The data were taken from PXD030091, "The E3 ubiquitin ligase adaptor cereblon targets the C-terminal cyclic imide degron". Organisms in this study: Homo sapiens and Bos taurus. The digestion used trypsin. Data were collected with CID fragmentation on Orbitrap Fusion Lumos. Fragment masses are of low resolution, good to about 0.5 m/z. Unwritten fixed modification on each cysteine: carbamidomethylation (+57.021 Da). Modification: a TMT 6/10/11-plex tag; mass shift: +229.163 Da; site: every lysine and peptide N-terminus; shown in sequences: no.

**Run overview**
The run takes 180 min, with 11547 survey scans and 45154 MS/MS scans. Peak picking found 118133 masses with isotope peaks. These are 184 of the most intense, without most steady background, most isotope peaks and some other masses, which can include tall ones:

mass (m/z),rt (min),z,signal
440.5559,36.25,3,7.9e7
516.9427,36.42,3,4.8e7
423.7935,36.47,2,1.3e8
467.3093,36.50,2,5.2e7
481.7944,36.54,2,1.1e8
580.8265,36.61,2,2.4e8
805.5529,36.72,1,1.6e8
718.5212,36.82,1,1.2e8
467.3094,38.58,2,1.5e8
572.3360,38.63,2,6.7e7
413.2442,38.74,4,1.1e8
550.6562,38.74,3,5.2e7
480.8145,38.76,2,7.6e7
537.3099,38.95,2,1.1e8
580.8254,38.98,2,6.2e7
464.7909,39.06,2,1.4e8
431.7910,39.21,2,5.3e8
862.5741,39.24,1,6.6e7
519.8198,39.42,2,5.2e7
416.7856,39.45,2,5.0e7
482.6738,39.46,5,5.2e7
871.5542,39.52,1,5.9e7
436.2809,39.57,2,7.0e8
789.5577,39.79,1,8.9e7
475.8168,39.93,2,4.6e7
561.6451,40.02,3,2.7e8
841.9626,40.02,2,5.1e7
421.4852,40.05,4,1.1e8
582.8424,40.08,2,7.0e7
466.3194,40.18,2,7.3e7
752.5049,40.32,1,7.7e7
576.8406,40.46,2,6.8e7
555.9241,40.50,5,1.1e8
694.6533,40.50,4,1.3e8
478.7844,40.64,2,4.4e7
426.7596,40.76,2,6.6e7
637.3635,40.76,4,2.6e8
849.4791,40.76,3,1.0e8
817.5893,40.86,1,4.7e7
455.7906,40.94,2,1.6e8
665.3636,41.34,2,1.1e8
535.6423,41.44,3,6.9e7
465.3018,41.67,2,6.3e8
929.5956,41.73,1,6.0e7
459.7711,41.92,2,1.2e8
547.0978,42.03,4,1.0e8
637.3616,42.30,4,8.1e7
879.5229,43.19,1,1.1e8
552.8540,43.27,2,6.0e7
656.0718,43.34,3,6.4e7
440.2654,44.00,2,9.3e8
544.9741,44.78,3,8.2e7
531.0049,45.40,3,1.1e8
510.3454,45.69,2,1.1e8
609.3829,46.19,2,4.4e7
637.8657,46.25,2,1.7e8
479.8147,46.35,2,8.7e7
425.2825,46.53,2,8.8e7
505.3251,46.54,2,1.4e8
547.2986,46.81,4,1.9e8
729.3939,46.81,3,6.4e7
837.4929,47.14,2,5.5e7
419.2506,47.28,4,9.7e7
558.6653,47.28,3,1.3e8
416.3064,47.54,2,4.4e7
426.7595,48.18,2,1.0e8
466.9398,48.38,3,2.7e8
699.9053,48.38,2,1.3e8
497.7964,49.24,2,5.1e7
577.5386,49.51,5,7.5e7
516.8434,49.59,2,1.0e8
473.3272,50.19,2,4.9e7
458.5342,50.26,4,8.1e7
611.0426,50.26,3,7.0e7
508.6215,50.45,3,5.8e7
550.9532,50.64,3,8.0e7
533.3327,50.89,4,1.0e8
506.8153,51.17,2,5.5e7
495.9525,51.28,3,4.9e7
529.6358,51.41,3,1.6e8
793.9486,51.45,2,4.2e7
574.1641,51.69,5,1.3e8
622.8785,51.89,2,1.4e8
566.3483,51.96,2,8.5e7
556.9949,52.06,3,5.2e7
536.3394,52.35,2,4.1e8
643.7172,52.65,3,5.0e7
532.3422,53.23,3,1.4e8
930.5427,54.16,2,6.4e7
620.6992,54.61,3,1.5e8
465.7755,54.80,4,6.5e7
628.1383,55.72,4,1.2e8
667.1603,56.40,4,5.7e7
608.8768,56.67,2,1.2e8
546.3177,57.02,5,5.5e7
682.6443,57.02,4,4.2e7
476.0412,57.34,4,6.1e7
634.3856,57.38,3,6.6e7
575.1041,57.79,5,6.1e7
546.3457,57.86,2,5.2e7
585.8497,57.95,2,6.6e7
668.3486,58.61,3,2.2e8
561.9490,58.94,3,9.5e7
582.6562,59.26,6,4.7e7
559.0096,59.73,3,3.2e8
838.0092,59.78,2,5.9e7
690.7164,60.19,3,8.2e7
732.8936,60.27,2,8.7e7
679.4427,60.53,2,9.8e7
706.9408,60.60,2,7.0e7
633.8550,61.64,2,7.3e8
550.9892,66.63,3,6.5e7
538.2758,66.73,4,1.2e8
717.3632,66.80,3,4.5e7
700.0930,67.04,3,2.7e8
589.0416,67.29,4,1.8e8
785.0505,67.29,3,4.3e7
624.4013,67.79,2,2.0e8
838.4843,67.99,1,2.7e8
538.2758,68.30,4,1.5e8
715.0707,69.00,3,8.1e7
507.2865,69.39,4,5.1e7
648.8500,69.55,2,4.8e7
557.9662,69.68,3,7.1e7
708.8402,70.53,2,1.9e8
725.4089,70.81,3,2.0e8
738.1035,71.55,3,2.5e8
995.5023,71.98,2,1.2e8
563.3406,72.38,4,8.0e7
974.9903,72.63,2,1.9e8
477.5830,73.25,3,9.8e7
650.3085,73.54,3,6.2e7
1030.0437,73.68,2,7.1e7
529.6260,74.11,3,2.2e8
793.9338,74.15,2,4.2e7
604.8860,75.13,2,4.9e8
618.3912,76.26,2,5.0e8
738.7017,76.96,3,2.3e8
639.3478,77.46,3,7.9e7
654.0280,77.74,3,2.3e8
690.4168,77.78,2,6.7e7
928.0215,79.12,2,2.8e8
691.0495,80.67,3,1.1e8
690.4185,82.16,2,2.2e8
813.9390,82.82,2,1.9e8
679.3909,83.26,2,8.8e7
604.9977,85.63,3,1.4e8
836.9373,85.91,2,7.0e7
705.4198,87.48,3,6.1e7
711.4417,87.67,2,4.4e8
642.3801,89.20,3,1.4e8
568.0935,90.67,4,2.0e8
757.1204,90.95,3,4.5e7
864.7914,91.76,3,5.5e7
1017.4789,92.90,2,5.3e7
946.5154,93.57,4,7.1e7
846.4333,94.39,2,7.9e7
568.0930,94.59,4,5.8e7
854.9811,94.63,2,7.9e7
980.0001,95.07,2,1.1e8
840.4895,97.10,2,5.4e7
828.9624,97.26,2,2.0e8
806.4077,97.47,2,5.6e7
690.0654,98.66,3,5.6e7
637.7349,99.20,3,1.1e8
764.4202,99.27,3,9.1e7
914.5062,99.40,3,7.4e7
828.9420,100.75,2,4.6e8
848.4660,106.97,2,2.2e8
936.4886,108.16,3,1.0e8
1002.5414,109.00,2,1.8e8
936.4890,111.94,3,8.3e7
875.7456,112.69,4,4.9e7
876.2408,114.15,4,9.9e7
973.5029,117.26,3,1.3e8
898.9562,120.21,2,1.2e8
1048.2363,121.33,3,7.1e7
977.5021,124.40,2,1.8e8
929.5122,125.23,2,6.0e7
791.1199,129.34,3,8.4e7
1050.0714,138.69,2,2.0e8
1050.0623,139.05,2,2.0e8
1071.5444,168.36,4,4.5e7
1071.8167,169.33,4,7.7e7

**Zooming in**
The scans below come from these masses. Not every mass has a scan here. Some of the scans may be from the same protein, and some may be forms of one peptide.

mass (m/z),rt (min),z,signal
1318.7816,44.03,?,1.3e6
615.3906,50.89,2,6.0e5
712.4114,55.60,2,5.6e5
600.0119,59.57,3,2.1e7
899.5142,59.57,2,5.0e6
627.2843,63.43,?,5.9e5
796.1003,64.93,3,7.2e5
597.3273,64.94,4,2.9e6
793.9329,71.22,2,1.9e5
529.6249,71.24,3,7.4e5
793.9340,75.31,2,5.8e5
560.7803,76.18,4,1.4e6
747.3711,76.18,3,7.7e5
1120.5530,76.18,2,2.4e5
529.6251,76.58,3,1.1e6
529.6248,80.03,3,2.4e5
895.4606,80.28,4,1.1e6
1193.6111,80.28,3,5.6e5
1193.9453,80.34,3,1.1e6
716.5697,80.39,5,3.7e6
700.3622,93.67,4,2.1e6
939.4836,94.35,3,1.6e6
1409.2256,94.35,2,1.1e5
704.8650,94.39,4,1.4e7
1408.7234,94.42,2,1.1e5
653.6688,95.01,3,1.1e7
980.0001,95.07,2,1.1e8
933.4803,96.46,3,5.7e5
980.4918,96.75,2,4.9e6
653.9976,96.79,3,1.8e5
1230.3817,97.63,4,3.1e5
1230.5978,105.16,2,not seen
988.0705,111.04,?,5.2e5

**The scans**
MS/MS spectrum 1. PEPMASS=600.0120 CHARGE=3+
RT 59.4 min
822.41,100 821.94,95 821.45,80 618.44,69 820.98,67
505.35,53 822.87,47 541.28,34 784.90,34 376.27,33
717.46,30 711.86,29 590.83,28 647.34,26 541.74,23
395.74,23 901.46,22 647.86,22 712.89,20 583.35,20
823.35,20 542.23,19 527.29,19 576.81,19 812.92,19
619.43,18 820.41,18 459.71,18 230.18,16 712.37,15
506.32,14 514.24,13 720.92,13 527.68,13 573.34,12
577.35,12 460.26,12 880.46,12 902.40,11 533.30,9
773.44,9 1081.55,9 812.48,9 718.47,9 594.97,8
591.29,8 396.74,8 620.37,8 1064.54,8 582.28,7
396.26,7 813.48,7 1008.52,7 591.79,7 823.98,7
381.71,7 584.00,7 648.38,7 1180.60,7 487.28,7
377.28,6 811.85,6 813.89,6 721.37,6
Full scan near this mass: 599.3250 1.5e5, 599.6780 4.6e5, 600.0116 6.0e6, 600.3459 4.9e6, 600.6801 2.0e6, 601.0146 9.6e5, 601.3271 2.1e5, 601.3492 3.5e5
Sequence: AFRGEQYVLEK (confidence 99%)
Assignments:
m/z 376.27: y1
m/z 377.28: y1+i
m/z 395.74: b5²⁺
m/z 459.71: b6²⁺
m/z 487.28: y2-H2O
m/z 505.35: y2
m/z 506.32: y2+i
m/z 541.28: b7²⁺
m/z 590.83: b8²⁺
m/z 618.44: y3
m/z 619.43: y3+i
m/z 647.34: b9²⁺
m/z 711.86: b10²⁺
m/z 717.46: y4
m/z 718.47: y4+i
m/z 880.46: y5
m/z 1008.52: y6
m/z 1064.54: b7-NH3
m/z 1081.55: b7
m/z 1180.60: b8

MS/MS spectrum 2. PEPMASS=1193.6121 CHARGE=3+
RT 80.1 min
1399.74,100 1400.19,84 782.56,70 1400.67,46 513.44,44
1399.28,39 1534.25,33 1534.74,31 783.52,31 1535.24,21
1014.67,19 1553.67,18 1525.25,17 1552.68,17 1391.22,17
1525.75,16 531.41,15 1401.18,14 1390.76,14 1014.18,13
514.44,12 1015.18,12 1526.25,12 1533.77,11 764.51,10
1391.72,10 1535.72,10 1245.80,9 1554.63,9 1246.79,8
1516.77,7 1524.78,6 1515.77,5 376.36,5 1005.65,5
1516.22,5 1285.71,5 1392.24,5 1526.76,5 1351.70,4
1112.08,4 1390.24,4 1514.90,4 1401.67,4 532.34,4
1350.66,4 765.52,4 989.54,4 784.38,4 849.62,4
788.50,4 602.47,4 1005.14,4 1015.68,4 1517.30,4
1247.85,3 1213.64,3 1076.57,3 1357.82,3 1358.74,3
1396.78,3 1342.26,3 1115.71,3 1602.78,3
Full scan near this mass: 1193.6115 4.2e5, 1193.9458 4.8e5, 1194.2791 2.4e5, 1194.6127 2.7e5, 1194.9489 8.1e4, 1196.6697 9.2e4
Sequence: WDAWSNSHHSDSLLSLRPLHIDGPDHK (confidence 90%)
Assignments:
m/z 376.36: y1
m/z 513.44: y2
m/z 514.44: y2+i
m/z 531.41: b2
m/z 532.34: b2+i
m/z 602.47: b3
m/z 764.51: y5-H2O
m/z 782.56: y5
m/z 783.52: y5+i
m/z 788.50: b4
m/z 989.54: b6
m/z 1005.14: y16-H2O²⁺
m/z 1014.18: y16²⁺
m/z 1076.57: b7
m/z 1213.64: b8
m/z 1350.66: b9
m/z 1351.70: b9+i
m/z 1357.82: y10
m/z 1358.74: y10+i
m/z 1390.24: b22-H2O²⁺
m/z 1399.28: b22²⁺
m/z 1534.25: b25²⁺
m/z 1534.74: b11-H2O
m/z 1552.68: b11
m/z 1553.67: b11+i

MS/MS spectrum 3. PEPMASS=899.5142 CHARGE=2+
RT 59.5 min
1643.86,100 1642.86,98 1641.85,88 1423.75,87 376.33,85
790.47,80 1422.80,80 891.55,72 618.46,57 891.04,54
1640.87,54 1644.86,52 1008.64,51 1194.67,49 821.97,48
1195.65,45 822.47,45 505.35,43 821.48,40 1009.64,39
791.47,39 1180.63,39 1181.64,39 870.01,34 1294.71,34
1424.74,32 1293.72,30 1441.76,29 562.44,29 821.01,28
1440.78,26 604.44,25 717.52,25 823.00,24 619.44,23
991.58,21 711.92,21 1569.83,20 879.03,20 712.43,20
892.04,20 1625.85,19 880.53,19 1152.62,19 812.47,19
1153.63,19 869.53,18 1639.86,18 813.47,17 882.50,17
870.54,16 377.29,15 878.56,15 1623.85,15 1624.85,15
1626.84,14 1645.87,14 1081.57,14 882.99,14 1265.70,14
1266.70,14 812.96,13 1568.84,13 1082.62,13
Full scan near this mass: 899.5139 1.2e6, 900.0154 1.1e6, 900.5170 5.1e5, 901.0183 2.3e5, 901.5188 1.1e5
Same neutral mass as scan 1, at another charge and at about the same time. Recurring here: that scan's b8, b10²⁺, y1, y2, y3, y4, y5 and y6.
Sequence: AFRGEQYVLEK (confidence 99%)
Assignments:
m/z 376.33: y1
m/z 377.29: y1+i
m/z 505.35: y2
m/z 604.44: b3
m/z 618.46: y3
m/z 619.44: y3+i
m/z 711.92: b10²⁺
m/z 717.52: y4
m/z 790.47: b5
m/z 791.47: b5+i
m/z 880.53: y5
m/z 991.58: y6-NH3
m/z 1008.64: y6
m/z 1009.64: y6+i
m/z 1081.57: b7
m/z 1152.62: a8
m/z 1180.63: b8
m/z 1194.67: y8
m/z 1195.65: y8+i
m/z 1293.72: b9
m/z 1422.80: b10
m/z 1423.75: b10+i

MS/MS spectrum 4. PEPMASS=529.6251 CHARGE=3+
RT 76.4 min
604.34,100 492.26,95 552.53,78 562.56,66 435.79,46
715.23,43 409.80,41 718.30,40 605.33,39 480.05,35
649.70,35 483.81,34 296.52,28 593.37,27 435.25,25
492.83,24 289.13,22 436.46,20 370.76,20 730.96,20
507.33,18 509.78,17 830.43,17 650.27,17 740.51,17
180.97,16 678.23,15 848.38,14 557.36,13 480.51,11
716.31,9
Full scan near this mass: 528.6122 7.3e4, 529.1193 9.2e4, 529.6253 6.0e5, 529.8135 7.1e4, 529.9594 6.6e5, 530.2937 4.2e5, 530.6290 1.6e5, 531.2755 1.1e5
Sequence: LHLFENPAFGGR (confidence 99%)
Assignments:
m/z 289.13: y3
m/z 370.76: b4²⁺
m/z 435.25: b5²⁺
m/z 480.05: b2
m/z 492.26: b6²⁺
m/z 507.33: y5
m/z 593.37: b3
m/z 604.34: y6
m/z 605.33: y6+i
m/z 649.70: b9²⁺
m/z 678.23: b10²⁺
m/z 718.30: y7
m/z 740.51: b4
m/z 830.43: y8-NH3

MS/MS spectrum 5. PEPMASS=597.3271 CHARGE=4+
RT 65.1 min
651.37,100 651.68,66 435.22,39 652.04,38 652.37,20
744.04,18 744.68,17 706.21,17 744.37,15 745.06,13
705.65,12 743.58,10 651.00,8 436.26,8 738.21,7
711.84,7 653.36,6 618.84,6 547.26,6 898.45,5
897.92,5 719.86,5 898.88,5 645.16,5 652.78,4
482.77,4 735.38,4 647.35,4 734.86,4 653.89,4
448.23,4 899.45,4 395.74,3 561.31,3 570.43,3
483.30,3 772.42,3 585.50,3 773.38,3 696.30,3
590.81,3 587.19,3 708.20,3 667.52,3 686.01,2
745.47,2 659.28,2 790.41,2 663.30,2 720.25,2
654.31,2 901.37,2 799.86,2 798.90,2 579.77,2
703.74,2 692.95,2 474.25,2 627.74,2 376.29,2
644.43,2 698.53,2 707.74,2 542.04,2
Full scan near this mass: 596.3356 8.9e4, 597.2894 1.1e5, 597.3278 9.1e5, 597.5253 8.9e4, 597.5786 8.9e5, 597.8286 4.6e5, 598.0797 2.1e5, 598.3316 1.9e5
Sequence: AFRGEQYVLEKGDYPR (confidence 99%)
Assignments:
m/z 435.22: y3
m/z 436.26: y3+i
m/z 448.23: b2
m/z 651.37: b13³⁺
m/z 790.41: b5

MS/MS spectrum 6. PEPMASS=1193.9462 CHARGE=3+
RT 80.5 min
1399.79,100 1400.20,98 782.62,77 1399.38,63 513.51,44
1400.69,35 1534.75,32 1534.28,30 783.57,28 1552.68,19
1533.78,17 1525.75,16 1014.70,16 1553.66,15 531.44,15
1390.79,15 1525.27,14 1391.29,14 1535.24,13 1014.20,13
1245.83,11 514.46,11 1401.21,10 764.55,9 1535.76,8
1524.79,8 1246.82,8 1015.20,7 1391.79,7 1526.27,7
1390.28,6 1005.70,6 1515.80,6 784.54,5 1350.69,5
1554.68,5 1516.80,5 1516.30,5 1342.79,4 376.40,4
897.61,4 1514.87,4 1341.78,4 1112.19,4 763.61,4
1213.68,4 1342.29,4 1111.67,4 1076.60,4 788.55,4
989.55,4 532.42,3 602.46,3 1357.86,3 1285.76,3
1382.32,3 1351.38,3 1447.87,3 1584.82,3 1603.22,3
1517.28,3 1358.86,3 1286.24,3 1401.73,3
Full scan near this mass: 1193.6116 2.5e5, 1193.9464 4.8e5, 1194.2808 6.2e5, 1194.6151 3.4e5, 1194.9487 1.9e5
Sequence: WDAWSNSHHSDSLLSLRPLHIDGPDHK selected as M+1 (confidence 80%); or WDAWSNSHHSDSLLSLR[+0.9840]PLHIDGPDHK (confidence 5%)
Either deamidation, or the instrument picked a heavier isotope.
Assignments (top candidate):
m/z 376.40: y1
m/z 513.51: y2
m/z 514.46: y2+i
m/z 531.44: b2
m/z 532.42: b2+i
m/z 602.46: b3
m/z 764.55: y5-H2O
m/z 782.62: y5
m/z 783.57: y5+i
m/z 788.55: b4
m/z 897.61: y6
m/z 989.55: b6
m/z 1014.20: y16²⁺
m/z 1076.60: b7
m/z 1111.67: b17²⁺
m/z 1213.68: b8
m/z 1341.78: b21²⁺
m/z 1350.69: b9
m/z 1357.86: y10
m/z 1358.86: y10+i
m/z 1399.38: b22²⁺
m/z 1533.78: b25²⁺
m/z 1534.75: b11-H2O
m/z 1552.68: b11
m/z 1553.66: b11+i

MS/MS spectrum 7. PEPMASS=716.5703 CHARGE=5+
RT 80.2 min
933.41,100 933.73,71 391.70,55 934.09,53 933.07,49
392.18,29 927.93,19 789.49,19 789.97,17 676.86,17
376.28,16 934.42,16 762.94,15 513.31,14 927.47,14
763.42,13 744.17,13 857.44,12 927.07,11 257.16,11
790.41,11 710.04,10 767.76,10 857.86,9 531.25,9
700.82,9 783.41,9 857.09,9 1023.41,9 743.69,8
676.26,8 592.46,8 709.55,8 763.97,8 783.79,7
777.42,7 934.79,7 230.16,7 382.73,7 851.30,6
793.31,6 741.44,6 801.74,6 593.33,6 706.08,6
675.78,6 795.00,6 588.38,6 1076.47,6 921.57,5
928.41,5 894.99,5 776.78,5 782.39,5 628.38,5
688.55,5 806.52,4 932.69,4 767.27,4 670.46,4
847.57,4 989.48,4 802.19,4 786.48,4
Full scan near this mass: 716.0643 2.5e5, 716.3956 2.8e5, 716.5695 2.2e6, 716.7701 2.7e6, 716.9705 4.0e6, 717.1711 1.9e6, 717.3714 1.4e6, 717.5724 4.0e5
Same neutral mass as scan 2, at another charge and at about the same time. Recurring here: that scan's b2, b6, b7, y1, y2 and y5.
Sequence: WDAWSNSHHSDSLLSLRPLHIDGPDHK (confidence 99%)
Assignments:
m/z 257.16: y2²⁺
m/z 376.28: y1
m/z 391.70: y5²⁺
m/z 513.31: y2
m/z 531.25: b2
m/z 628.38: y3
m/z 776.78: b11²⁺
m/z 782.39: y5
m/z 789.49: y19³⁺
m/z 857.86: y13²⁺
m/z 933.73: b14²⁺
m/z 989.48: b6
m/z 1076.47: b7

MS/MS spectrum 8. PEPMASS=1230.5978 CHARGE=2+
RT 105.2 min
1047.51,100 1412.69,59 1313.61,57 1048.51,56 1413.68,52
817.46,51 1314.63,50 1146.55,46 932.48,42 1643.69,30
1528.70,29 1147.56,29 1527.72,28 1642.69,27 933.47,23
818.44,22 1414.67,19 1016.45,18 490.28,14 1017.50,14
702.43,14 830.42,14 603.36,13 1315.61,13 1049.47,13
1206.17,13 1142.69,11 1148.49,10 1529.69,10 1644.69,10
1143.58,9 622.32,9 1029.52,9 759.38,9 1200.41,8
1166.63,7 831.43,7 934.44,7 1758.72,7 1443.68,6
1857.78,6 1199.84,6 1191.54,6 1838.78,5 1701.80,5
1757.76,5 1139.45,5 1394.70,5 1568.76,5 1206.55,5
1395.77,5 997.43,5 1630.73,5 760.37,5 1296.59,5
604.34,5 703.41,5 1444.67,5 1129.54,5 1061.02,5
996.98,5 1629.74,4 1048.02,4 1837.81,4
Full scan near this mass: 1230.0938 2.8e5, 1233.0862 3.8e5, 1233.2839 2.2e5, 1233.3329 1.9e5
Sequence: MEIVDDDVPSLWAHGFQDR selected as M+1 (confidence 99%)
Assignments:
m/z 490.28: b2
m/z 603.36: b3
m/z 622.32: y5
m/z 702.43: b4
m/z 703.41: b4+i
m/z 759.38: y6
m/z 760.37: y6+i
m/z 817.46: b5
m/z 818.44: b5+i
m/z 830.42: y7
m/z 831.43: y7+i
m/z 932.48: b6
m/z 933.47: b6+i
m/z 1016.45: y8
m/z 1017.50: y8+i
m/z 1029.52: b7-H2O
m/z 1047.51: b7
m/z 1129.54: y9
m/z 1146.55: b8
m/z 1147.56: b8+i
m/z 1296.59: y11-NH3
m/z 1313.61: y11
m/z 1314.63: y11+i
m/z 1394.70: y12-H2O
m/z 1412.69: y12
m/z 1413.68: y12+i
m/z 1443.68: b11
m/z 1444.67: b11+i
m/z 1527.72: y13
m/z 1528.70: y13+i
m/z 1629.74: b12
m/z 1630.73: b12+i
m/z 1642.69: y14
m/z 1643.69: y14+i
m/z 1757.76: y15
m/z 1758.72: y15+i
m/z 1837.81: b14
m/z 1838.78: y16-H2O

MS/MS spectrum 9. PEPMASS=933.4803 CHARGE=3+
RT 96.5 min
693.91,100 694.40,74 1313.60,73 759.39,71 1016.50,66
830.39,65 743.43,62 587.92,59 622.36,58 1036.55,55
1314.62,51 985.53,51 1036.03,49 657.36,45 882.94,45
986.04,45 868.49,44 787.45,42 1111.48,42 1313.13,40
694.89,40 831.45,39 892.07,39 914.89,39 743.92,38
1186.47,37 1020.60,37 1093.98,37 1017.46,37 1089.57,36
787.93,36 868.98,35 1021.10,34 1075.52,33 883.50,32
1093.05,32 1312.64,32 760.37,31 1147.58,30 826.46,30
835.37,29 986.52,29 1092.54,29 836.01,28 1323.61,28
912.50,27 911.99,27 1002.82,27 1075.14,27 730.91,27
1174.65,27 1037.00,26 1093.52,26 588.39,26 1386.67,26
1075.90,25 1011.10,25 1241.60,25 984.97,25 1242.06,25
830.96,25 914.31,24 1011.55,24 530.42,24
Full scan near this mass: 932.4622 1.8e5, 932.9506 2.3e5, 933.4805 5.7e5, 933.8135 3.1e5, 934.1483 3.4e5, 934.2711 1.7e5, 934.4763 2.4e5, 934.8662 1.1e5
Sequence: KMEIVDD[-18.0106]DVPSLWAHGFQDR (confidence 35%); or KMEIVDDD[-18.0106]VPSLWAHGFQDR (confidence 35%); or KMEIVD[-18.0106]DDVPSLWAHGFQDR (confidence 10%)
Same sequence; the site is what is uncertain.
Assignments (top candidate):
m/z 530.42: b5²⁺
m/z 587.92: b6²⁺
m/z 622.36: y5
m/z 657.36: y11²⁺
m/z 693.91: b8²⁺
m/z 743.43: b9²⁺
m/z 759.39: y6
m/z 760.37: y6+i
m/z 826.46: b11-H2O²⁺
m/z 830.39: y7
m/z 835.37: b11²⁺
m/z 892.07: b12²⁺
m/z 985.53: b13²⁺
m/z 1011.55: b14-H2O²⁺
m/z 1016.50: y8
m/z 1017.46: y8+i
m/z 1020.60: b14²⁺
m/z 1089.57: b15²⁺
m/z 1174.65: b6
m/z 1313.13: b19²⁺
m/z 1313.60: y11
m/z 1314.62: y11+i
m/z 1386.67: b8

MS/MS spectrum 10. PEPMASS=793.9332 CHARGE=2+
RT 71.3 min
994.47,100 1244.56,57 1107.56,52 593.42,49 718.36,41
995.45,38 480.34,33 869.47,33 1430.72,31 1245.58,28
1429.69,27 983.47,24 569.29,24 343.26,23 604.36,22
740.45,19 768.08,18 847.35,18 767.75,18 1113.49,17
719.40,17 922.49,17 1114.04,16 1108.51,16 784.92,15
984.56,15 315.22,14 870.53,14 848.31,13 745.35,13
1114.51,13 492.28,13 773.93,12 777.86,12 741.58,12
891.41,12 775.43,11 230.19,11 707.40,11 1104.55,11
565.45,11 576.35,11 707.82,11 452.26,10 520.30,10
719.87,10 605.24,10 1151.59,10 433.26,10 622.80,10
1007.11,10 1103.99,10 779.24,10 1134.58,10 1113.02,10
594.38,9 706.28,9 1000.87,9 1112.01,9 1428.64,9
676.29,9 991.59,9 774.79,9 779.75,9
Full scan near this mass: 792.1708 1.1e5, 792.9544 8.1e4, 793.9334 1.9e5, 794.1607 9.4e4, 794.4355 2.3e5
Same neutral mass as scan 4, in a different charge state, but 5 min earlier. The peaks in common include that scan's b2, b3, b4, y6 and y7.
Sequence: LHLFENPAFGGR (confidence 99%)
Assignments:
m/z 315.22: a1
m/z 343.26: b1
m/z 452.26: a2
m/z 480.34: b2
m/z 565.45: a3
m/z 576.35: b8²⁺ or b3-NH3
m/z 593.42: b3
m/z 594.38: b3+i
m/z 604.36: y6
m/z 605.24: y6+i
m/z 622.80: y11²⁺
m/z 718.36: y7
m/z 719.40: y7+i
m/z 740.45: b4
m/z 784.92: parent-H2O²⁺
m/z 847.35: y8
m/z 869.47: b5
m/z 870.53: b5+i
m/z 983.47: b6
m/z 984.56: b6+i
m/z 994.47: y9
m/z 995.45: y9+i
m/z 1107.56: y10
m/z 1108.51: y10+i
m/z 1134.58: b8-NH3
m/z 1151.59: b8
m/z 1244.56: y11
m/z 1245.58: y11+i

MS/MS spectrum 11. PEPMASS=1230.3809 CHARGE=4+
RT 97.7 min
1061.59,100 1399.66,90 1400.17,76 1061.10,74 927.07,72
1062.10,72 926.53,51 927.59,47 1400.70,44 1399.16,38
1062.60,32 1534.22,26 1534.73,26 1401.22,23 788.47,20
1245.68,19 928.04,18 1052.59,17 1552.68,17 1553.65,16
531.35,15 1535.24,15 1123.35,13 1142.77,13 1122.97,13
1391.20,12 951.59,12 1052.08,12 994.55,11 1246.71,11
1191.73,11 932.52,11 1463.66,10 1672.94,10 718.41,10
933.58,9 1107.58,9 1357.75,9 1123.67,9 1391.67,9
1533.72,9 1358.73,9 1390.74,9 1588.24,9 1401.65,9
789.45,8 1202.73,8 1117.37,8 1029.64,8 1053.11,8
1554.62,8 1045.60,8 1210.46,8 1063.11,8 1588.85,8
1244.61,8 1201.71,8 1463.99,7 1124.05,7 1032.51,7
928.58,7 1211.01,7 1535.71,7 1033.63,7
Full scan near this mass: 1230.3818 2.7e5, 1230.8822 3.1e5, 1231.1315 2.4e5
Sequence: WDAWSNSHHSDSLLSLRPLHIDGPDHKLHLFENPAFGGR selected as M+1 (confidence 75%); or WDAWSN[+0.9840]SHHSDSLLSLRPLHIDGPDHKLHLFENPAFGGR (confidence 15%)
Either deamidation, or the instrument picked a heavier isotope.
Assignments (top candidate):
m/z 531.35: b2
m/z 718.41: y7
m/z 788.47: b4
m/z 789.45: b4+i
m/z 926.53: y14²⁺
m/z 994.55: y9
m/z 1032.51: y16²⁺
m/z 1061.10: y17²⁺
m/z 1107.58: y10
m/z 1122.97: y28³⁺
m/z 1244.61: y11
m/z 1357.75: y12
m/z 1358.73: y12+i
m/z 1399.66: b22²⁺
m/z 1534.22: b25²⁺
m/z 1534.73: b11-H2O
m/z 1552.68: b11
m/z 1553.65: b11+i

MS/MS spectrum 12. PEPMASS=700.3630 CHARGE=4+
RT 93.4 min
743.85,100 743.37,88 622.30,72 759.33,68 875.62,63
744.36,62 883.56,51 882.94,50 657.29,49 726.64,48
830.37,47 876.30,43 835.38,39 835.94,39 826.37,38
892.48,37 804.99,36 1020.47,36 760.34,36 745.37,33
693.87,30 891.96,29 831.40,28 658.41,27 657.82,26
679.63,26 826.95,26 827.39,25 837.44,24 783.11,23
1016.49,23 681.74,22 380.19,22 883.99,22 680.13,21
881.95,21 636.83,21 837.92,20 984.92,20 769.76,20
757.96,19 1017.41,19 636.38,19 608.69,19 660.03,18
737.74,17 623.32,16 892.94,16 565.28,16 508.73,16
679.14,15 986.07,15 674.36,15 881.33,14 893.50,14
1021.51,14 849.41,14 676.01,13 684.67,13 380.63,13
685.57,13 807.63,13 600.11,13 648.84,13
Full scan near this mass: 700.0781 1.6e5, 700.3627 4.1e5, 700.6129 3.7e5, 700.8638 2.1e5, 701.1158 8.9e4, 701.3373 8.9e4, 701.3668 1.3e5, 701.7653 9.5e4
Sequence: KME[-18.0106]IVDDDVPSLWAHGFQDR (confidence 30%); or KMEIVD[-18.0106]DDVPSLWAHGFQDR (confidence 25%); or KMEIVDD[-18.0106]DVPSLWAHGFQDR (confidence 25%)
Same sequence; the site is what is uncertain.
Assignments (top candidate):
m/z 565.28: y4
m/z 608.69: y10²⁺
m/z 622.30: y5
m/z 623.32: y5+i
m/z 636.38: b7²⁺
m/z 657.29: y11²⁺
m/z 693.87: b8²⁺
m/z 726.64: b15³⁺
m/z 743.37: b9²⁺
m/z 759.33: y6
m/z 760.34: y6+i
m/z 830.37: y7
m/z 831.40: y7+i
m/z 835.38: b11²⁺
m/z 875.62: b19³⁺
m/z 892.48: b12²⁺
m/z 984.92: b13²⁺
m/z 1016.49: y8
m/z 1020.47: b14²⁺

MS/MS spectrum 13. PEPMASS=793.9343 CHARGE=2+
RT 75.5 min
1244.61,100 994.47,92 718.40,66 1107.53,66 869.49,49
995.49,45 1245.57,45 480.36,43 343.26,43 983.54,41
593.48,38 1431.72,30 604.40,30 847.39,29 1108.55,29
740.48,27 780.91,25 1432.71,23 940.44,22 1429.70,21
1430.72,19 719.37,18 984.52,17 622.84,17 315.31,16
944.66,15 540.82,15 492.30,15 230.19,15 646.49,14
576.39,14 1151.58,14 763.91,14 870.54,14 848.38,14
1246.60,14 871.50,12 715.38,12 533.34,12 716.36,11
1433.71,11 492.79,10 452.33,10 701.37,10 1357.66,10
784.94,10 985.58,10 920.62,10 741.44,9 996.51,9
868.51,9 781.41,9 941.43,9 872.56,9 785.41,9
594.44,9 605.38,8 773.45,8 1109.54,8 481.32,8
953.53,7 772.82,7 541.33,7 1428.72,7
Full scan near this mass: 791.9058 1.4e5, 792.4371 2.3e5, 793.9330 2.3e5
The same neutral mass as scan 4, at another charge. Shared peaks include scan 4's b2, b3, b4, b6²⁺, y6 and y7.
Sequence: LHLFENPAFGGR (confidence 99%)
Assignments:
m/z 315.31: a1
m/z 343.26: b1
m/z 452.33: a2
m/z 480.36: b2
m/z 481.32: b2+i
m/z 492.30: b6²⁺
m/z 540.82: b7²⁺
m/z 576.39: b8²⁺ or b3-NH3
m/z 593.48: b3
m/z 594.44: b3+i
m/z 604.40: y6
m/z 605.38: y6+i
m/z 622.84: y11²⁺
m/z 701.37: y7-NH3
m/z 718.40: y7
m/z 719.37: y7+i
m/z 740.48: b4
m/z 741.44: b4+i
m/z 784.94: parent-H2O²⁺
m/z 847.39: y8
m/z 848.38: y8+i
m/z 869.49: b5
m/z 870.54: b5+i
m/z 983.54: b6
m/z 984.52: b6+i
m/z 994.47: y9
m/z 995.49: y9+i
m/z 1107.53: y10
m/z 1108.55: y10+i
m/z 1151.58: b8
m/z 1244.61: y11
m/z 1245.57: y11+i

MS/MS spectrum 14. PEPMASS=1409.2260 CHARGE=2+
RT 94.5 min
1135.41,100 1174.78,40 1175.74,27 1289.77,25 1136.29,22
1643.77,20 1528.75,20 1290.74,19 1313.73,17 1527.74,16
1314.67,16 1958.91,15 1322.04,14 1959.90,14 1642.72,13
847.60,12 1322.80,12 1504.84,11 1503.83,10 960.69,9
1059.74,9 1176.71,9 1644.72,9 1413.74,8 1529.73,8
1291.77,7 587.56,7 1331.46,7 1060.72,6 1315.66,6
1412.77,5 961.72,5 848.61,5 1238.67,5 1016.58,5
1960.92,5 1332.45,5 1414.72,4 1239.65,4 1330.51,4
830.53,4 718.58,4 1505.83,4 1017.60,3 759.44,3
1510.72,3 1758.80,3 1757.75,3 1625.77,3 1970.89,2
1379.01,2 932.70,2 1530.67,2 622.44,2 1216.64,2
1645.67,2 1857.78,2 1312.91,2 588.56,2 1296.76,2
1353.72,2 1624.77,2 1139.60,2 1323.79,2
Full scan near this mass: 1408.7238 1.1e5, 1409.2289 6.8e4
Sequence: KMEIVDDDVPSLWAHGFQDR selected as M+1 (confidence 99%)
Assignments:
m/z 587.56: b1
m/z 588.56: b1+i
m/z 622.44: y5
m/z 718.58: b2
m/z 759.44: y6
m/z 847.60: b3
m/z 848.61: b3+i
m/z 932.70: a4
m/z 960.69: b4
m/z 961.72: b4+i
m/z 1016.58: y8
m/z 1017.60: y8+i
m/z 1059.74: b5
m/z 1060.72: b5+i
m/z 1174.78: b6
m/z 1175.74: b6+i
m/z 1216.64: y10
m/z 1289.77: b7
m/z 1290.74: b7+i
m/z 1296.76: y11-NH3
m/z 1313.73: y11
m/z 1314.67: y11+i
m/z 1322.04: b19²⁺
m/z 1412.77: y12
m/z 1503.83: b9
m/z 1504.84: b9+i
m/z 1510.72: y13-NH3
m/z 1527.74: y13
m/z 1624.77: y14-H2O
m/z 1625.77: y14-NH3
m/z 1642.72: y14
m/z 1757.75: y15
m/z 1758.80: y15+i

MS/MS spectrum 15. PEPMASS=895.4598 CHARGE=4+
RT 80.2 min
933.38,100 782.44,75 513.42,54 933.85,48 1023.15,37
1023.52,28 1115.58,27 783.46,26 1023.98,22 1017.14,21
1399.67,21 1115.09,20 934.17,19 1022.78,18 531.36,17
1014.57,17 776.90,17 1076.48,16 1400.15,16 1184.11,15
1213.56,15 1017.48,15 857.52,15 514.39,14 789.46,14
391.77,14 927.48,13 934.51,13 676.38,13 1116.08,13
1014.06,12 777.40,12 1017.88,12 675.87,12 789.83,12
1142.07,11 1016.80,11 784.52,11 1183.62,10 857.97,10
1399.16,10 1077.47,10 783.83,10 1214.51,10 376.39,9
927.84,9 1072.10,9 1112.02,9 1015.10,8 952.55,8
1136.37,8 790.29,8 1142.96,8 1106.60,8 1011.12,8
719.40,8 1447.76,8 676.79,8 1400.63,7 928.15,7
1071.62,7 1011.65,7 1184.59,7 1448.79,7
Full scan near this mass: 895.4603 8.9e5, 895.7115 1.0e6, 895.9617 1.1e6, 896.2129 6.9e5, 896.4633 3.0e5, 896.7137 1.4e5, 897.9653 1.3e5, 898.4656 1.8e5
Same neutral mass as scan 2, in a different charge state and at about the same time. Recurring here: scan 2's b2, b7, b8, b22²⁺, y1, y2, y5 and y16²⁺.
Sequence: WDAWSNSHHSDSLLSLRPLHIDGPDHK (confidence 90%)
Assignments:
m/z 376.39: y1
m/z 391.77: y5²⁺
m/z 513.42: y2
m/z 514.39: y2+i
m/z 531.36: b2
m/z 675.87: b9²⁺
m/z 719.40: b10²⁺
m/z 776.90: b11²⁺
m/z 782.44: y5
m/z 783.46: y5+i
m/z 789.46: y19³⁺
m/z 857.52: y13²⁺
m/z 933.85: b14²⁺
m/z 1014.57: y16²⁺
m/z 1023.15: b25³⁺
m/z 1071.62: y17²⁺
m/z 1076.48: b7
m/z 1077.47: b7+i
m/z 1112.02: b17²⁺
m/z 1115.58: y18²⁺
m/z 1184.11: y19²⁺
m/z 1213.56: b8
m/z 1214.51: b8+i
m/z 1399.67: b22²⁺

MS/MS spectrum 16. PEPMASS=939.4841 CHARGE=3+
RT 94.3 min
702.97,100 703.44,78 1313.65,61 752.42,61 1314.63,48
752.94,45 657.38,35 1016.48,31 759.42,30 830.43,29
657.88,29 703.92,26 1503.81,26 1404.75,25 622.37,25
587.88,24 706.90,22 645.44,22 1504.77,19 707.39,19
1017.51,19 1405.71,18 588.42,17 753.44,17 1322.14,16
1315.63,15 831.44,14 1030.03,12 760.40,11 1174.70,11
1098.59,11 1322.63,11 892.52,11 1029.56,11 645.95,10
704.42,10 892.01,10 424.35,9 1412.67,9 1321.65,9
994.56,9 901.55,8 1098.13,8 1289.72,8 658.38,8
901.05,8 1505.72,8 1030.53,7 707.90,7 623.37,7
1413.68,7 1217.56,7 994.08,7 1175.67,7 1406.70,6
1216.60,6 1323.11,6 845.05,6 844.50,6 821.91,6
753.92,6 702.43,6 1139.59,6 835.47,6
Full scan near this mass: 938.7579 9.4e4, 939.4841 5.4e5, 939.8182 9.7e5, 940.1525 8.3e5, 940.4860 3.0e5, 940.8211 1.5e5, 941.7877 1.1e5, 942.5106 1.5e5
Sequence: KMEIVDDDVPSLWAHGFQDR (confidence 99%)
Assignments:
m/z 424.35: b3²⁺
m/z 587.88: b6²⁺
m/z 622.37: y5
m/z 623.37: y5+i
m/z 645.44: b7²⁺
m/z 657.38: y11²⁺
m/z 702.97: b8²⁺
m/z 706.90: y12²⁺
m/z 752.42: b9²⁺
m/z 759.42: y6
m/z 760.40: y6+i
m/z 821.91: y14²⁺
m/z 830.43: y7
m/z 831.44: y7+i
m/z 835.47: b11-H2O²⁺
m/z 844.50: b11²⁺
m/z 892.01: b12-H2O²⁺
m/z 901.05: b12²⁺
m/z 994.08: b13²⁺
m/z 1016.48: y8
m/z 1017.51: y8+i
m/z 1030.03: b14²⁺
m/z 1098.13: b15²⁺
m/z 1174.70: b6
m/z 1175.67: b6+i
m/z 1216.60: y10
m/z 1289.72: b7
m/z 1313.65: y11
m/z 1314.63: y11+i
m/z 1322.14: b19²⁺
m/z 1404.75: b8
m/z 1405.71: b8+i
m/z 1412.67: y12
m/z 1413.68: y12+i
m/z 1503.81: b9
m/z 1504.77: b9+i

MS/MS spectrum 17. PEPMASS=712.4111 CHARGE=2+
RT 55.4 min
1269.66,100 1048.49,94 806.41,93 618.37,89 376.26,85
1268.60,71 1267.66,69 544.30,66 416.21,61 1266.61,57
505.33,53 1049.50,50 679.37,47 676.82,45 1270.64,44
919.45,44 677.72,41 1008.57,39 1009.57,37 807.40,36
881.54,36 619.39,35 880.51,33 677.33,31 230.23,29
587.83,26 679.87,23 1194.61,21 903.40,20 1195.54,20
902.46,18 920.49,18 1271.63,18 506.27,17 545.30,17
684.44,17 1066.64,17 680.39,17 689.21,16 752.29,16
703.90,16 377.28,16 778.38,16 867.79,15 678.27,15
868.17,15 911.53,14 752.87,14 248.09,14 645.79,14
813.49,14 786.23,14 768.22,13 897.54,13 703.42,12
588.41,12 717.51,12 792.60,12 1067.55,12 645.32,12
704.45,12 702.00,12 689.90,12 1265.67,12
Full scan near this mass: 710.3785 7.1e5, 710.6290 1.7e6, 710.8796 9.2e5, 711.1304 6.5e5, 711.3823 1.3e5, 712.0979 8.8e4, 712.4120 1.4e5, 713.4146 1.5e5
Compared with scan 3, the neutral mass is about 374.21 Da lighter. The peaks in common include scan 3's y1, y2, y3, y4, y5 and y6. Moved by the same mass: scan 3's b5 to 416.21 (b2 here), b8 to 806.41 (b5 here), b9 to 919.45 (b6 here), b10 to 1048.49 (b7 here).
Sequence: GEQYVLEK (confidence 99%)
Assignments:
m/z 376.26: y1
m/z 377.28: y1+i
m/z 416.21: b2
m/z 505.33: y2
m/z 506.27: y2+i
m/z 544.30: b3
m/z 545.30: b3+i
m/z 618.37: y3
m/z 619.39: y3+i
m/z 703.42: parent-H2O²⁺
m/z 717.51: y4
m/z 778.38: a5
m/z 806.41: b5
m/z 807.40: b5+i
m/z 880.51: y5
m/z 902.46: b6-NH3
m/z 919.45: b6
m/z 920.49: b6+i
m/z 1008.57: y6
m/z 1048.49: b7
m/z 1049.50: b7+i

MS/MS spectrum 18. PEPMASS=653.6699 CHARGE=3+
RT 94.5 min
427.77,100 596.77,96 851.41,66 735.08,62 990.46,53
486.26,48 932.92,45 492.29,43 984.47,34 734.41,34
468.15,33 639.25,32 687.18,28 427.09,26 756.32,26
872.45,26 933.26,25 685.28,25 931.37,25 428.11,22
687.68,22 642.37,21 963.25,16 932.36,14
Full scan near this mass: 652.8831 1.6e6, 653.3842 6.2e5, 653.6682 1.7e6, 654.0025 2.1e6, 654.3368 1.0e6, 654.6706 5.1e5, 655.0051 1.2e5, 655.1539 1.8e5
Sequence: AINGTWVGYEFPGYR (confidence 90%)
Assignments:
m/z 486.26: b7²⁺
m/z 492.29: y4
m/z 596.77: b9²⁺
m/z 639.25: y5
m/z 687.68: y11²⁺
m/z 734.41: b11²⁺
m/z 872.45: b6
m/z 931.37: y7
m/z 932.36: y7+i

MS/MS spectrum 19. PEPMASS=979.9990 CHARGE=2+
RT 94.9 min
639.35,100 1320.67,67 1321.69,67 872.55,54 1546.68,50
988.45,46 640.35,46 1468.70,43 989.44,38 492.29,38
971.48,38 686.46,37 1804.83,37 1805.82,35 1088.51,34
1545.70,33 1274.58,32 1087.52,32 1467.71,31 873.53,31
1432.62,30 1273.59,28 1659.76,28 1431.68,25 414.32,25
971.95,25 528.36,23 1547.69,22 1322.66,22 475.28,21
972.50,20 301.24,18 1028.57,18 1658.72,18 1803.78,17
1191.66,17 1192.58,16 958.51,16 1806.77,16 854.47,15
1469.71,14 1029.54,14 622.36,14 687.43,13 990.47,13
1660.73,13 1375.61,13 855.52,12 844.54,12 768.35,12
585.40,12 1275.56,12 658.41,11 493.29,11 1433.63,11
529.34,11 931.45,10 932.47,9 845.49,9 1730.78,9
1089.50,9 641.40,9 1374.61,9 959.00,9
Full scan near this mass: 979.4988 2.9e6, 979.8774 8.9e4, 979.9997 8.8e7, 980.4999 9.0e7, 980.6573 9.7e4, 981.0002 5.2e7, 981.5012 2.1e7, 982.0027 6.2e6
The same neutral mass as scan 18, at another charge and at about the same time. The peaks in common include scan 18's b6, y4, y5 and y7.
Sequence: AINGTWVGYEFPGYR (confidence 99%)
Assignments:
m/z 301.24: b1
m/z 414.32: b2
m/z 475.28: y4-NH3
m/z 492.29: y4
m/z 493.29: y4+i
m/z 528.36: b3
m/z 529.34: b3+i
m/z 585.40: b4
m/z 622.36: y5-NH3
m/z 639.35: y5
m/z 640.35: y5+i
m/z 658.41: a5
m/z 686.46: b5
m/z 687.43: b5+i
m/z 768.35: y6
m/z 844.54: a6
m/z 854.47: b6-H2O
m/z 872.55: b6
m/z 873.53: b6+i
m/z 931.45: y7
m/z 971.95: parent-NH3²⁺
m/z 988.45: y8
m/z 1028.57: b8
m/z 1029.54: b8+i
m/z 1087.52: y9
m/z 1191.66: b9
m/z 1273.59: y10
m/z 1320.67: b10
m/z 1321.69: b10+i
m/z 1374.61: y11
m/z 1431.68: y12
m/z 1467.71: b11
m/z 1545.70: y13
m/z 1658.72: y14

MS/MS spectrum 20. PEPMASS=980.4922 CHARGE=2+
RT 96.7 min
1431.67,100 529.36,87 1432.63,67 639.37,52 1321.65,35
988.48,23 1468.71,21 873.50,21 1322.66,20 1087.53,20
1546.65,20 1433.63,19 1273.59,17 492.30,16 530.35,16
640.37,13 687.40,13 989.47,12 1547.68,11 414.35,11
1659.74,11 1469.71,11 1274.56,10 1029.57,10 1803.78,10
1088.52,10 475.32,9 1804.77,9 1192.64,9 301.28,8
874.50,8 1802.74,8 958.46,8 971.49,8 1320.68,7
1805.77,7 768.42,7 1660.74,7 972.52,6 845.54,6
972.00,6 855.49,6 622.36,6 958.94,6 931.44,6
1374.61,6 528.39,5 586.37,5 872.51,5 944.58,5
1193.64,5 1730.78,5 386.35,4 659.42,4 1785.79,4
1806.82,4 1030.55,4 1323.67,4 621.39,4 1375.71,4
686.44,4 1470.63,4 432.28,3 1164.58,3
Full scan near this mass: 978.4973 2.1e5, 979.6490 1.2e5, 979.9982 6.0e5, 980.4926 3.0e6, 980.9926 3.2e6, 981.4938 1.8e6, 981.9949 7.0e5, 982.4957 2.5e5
Against scan 18, this peptide measures about 0.98 Da heavier. The peaks in common include that scan's y4, y5 and y7.
Sequence: AIN[+0.9840]GTWVGYEFPGYR (confidence 99%)
Assignments:
m/z 301.28: b1
m/z 386.35: a2
m/z 414.35: b2
m/z 475.32: y4-NH3
m/z 492.30: y4
m/z 529.36: b3
m/z 530.35: b3+i
m/z 586.37: b4
m/z 621.39: y5-H2O
m/z 622.36: y5-NH3
m/z 639.37: y5
m/z 640.37: y5+i
m/z 659.42: a5
m/z 687.40: b5
m/z 768.42: y6
m/z 845.54: a6
m/z 855.49: b6-H2O
m/z 873.50: b6
m/z 874.50: b6+i
m/z 931.44: y7
m/z 944.58: a7
m/z 988.48: y8
m/z 989.47: y8+i
m/z 1029.57: b8
m/z 1030.55: b8+i
m/z 1087.53: y9
m/z 1088.52: y9+i
m/z 1164.58: a9
m/z 1192.64: b9
m/z 1193.64: b9+i
m/z 1273.59: y10
m/z 1274.56: y10+i
m/z 1321.65: b10
m/z 1322.66: b10+i
m/z 1374.61: y11
m/z 1375.71: y11+i
m/z 1431.67: y12
m/z 1432.63: y12+i
m/z 1468.71: b11
m/z 1469.71: b11+i
m/z 1546.65: y13
m/z 1547.68: y13+i
m/z 1659.74: y14
m/z 1660.74: y14+i
m/z 1785.79: b14

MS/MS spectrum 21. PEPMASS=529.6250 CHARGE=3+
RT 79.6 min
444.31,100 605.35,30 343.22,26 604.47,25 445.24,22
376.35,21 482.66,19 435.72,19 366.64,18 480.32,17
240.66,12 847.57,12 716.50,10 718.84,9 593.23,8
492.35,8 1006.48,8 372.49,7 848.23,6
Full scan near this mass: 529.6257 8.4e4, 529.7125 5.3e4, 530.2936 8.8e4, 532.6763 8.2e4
Same precursor as scan 4, but 3 min later. Shared peaks include that scan's b2, b3, b5²⁺, b6²⁺ and y6.
Sequence: LHLFENPAFGGR (confidence 99%)
Assignments:
m/z 240.66: b2²⁺
m/z 343.22: b1
m/z 435.72: b5²⁺
m/z 480.32: b2
m/z 492.35: b6²⁺
m/z 593.23: b3
m/z 604.47: y6
m/z 847.57: y8

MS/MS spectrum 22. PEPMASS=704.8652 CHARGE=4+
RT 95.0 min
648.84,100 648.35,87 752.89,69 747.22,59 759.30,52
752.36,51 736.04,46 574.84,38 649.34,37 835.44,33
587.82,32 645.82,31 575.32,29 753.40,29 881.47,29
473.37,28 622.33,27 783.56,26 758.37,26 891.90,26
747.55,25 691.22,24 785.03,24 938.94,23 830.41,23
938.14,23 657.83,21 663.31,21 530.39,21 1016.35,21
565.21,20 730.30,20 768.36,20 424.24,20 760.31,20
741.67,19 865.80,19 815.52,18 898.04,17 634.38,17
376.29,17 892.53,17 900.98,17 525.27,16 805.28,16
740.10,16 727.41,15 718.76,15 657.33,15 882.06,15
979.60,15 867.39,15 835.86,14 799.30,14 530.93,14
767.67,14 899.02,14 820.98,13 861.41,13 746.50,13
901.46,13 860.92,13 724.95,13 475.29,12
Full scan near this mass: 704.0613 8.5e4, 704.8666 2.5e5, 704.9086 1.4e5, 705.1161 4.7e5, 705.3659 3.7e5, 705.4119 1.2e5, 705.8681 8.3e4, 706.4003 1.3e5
Same neutral mass as scan 16, in a different charge state. The peaks in common include scan 16's b6²⁺, b7²⁺, b9²⁺, b12²⁺, y5, y6, y7 and y8.
Sequence: KMEIVDDDVPSLWAHGFQDR (confidence 99%)
Assignments:
m/z 424.24: b3²⁺
m/z 530.39: b5²⁺
m/z 565.21: y4
m/z 587.82: b6²⁺
m/z 622.33: y5
m/z 645.82: b7²⁺
m/z 752.89: b9²⁺
m/z 759.30: y6
m/z 760.31: y6+i
m/z 830.41: y7
m/z 835.44: b11-H2O²⁺
m/z 900.98: b12²⁺
m/z 1016.35: y8

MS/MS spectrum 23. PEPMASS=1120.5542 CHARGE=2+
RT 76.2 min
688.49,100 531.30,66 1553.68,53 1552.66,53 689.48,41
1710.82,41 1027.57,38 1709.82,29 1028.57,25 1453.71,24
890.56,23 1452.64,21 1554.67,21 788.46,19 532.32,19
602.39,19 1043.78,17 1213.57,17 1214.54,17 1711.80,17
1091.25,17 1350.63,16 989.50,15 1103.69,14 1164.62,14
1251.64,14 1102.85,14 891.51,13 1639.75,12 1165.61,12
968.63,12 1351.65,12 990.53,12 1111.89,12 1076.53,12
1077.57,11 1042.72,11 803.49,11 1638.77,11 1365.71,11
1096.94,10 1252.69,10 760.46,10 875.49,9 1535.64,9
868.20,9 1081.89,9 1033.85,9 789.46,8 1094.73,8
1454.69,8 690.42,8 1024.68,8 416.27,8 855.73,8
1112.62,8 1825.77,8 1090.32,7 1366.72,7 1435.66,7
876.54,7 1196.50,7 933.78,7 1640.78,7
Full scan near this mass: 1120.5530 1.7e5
Relative to scan 15, the neutral mass is about 1338.72 Da lighter. The peaks in common include scan 15's b2, b7 and b8.
Sequence: WDAWSNSHHSDSLLSLR (confidence 99%)
Assignments:
m/z 416.27: b1
m/z 531.30: b2
m/z 532.32: b2+i
m/z 602.39: b3
m/z 688.49: y6
m/z 689.48: y6+i
m/z 760.46: a4
m/z 788.46: b4
m/z 789.46: b4+i
m/z 803.49: y7
m/z 855.73: y15²⁺
m/z 875.49: b5
m/z 890.56: y8
m/z 891.51: y8+i
m/z 989.50: b6
m/z 1024.68: b16-H2O²⁺
m/z 1027.57: y9
m/z 1028.57: y9+i
m/z 1076.53: b7
m/z 1111.89: parent-H2O²⁺
m/z 1164.62: y10
m/z 1165.61: y10+i
m/z 1196.50: b8-NH3
m/z 1213.57: b8
m/z 1251.64: y11
m/z 1252.69: y11+i
m/z 1350.63: b9
m/z 1351.65: b9+i
m/z 1365.71: y12
m/z 1366.72: y12+i
m/z 1435.66: y13-NH3
m/z 1452.64: y13
m/z 1453.71: y13+i
m/z 1535.64: b11-NH3
m/z 1552.66: b11
m/z 1553.68: b11+i
m/z 1638.77: y14
m/z 1639.75: b12
m/z 1640.78: b12+i
m/z 1709.82: y15

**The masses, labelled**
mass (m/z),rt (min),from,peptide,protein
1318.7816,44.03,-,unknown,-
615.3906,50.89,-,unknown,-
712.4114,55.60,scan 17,GEQYVLEK,CRYBB3 (or a close relative)
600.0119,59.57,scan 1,AFRGEQYVLEK,CRYBB3
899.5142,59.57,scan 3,AFRGEQYVLEK,CRYBB3
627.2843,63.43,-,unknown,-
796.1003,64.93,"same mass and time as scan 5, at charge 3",AFRGEQYVLEKGDYPR,CRYBB3
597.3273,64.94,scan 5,AFRGEQYVLEKGDYPR,CRYBB3
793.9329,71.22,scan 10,LHLFENPAFGGR,CRYBB3
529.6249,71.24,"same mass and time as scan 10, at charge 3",LHLFENPAFGGR,CRYBB3
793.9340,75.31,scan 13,LHLFENPAFGGR,CRYBB3
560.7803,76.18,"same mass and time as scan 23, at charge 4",WDAWSNSHHSDSLLSLR,CRYBB3
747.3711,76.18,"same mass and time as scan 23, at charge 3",WDAWSNSHHSDSLLSLR,CRYBB3
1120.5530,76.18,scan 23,WDAWSNSHHSDSLLSLR,CRYBB3
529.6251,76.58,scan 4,LHLFENPAFGGR,CRYBB3
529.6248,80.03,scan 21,LHLFENPAFGGR,CRYBB3
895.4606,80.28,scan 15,WDAWSNSHHSDSLLSLRPLHIDGPDHK,CRYBB3
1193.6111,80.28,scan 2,WDAWSNSHHSDSLLSLRPLHIDGPDHK,CRYBB3
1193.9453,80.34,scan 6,WDAWSNSHHSDSLLSLRPLHIDGPDHK selected as M+1 (uncertain),CRYBB3
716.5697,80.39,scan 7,WDAWSNSHHSDSLLSLRPLHIDGPDHK,CRYBB3
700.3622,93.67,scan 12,KME[-18.0106]IVDDDVPSLWAHGFQDR (site uncertain),CRYBB3
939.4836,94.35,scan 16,KMEIVDDDVPSLWAHGFQDR,CRYBB3
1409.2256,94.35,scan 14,KMEIVDDDVPSLWAHGFQDR selected as M+1,CRYBB3
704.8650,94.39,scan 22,KMEIVDDDVPSLWAHGFQDR,CRYBB3
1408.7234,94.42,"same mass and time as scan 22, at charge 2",KMEIVDDDVPSLWAHGFQDR,CRYBB3
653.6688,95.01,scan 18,AINGTWVGYEFPGYR,CRYBB3
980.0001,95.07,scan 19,AINGTWVGYEFPGYR,CRYBB3
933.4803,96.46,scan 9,KMEIVDD[-18.0106]DVPSLWAHGFQDR (site uncertain),CRYBB3
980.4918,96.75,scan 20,AIN[+0.9840]GTWVGYEFPGYR,CRYBB3
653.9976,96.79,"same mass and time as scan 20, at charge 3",AIN[+0.9840]GTWVGYEFPGYR,CRYBB3
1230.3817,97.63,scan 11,WDAWSNSHHSDSLLSLRPLHIDGPDHKLHLFENPAFGGR selected as M+1 (uncertain),CRYBB3
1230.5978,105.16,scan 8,MEIVDDDVPSLWAHGFQDR selected as M+1,CRYBB3
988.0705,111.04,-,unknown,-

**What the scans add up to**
- Scans 1, 2, 3, 4, 5, 6, 7, 8, 9, 10, 11, 12, 13, 14, 15, 16, 17, 18, 19, 20, 21, 22 and 23: 10 peptides of Beta-crystallin B3 (CRYBB3, P19141). These scans cover residues 73-147 and 153-167 of its 211 residues. 1 of the peptides could also come from a close relative.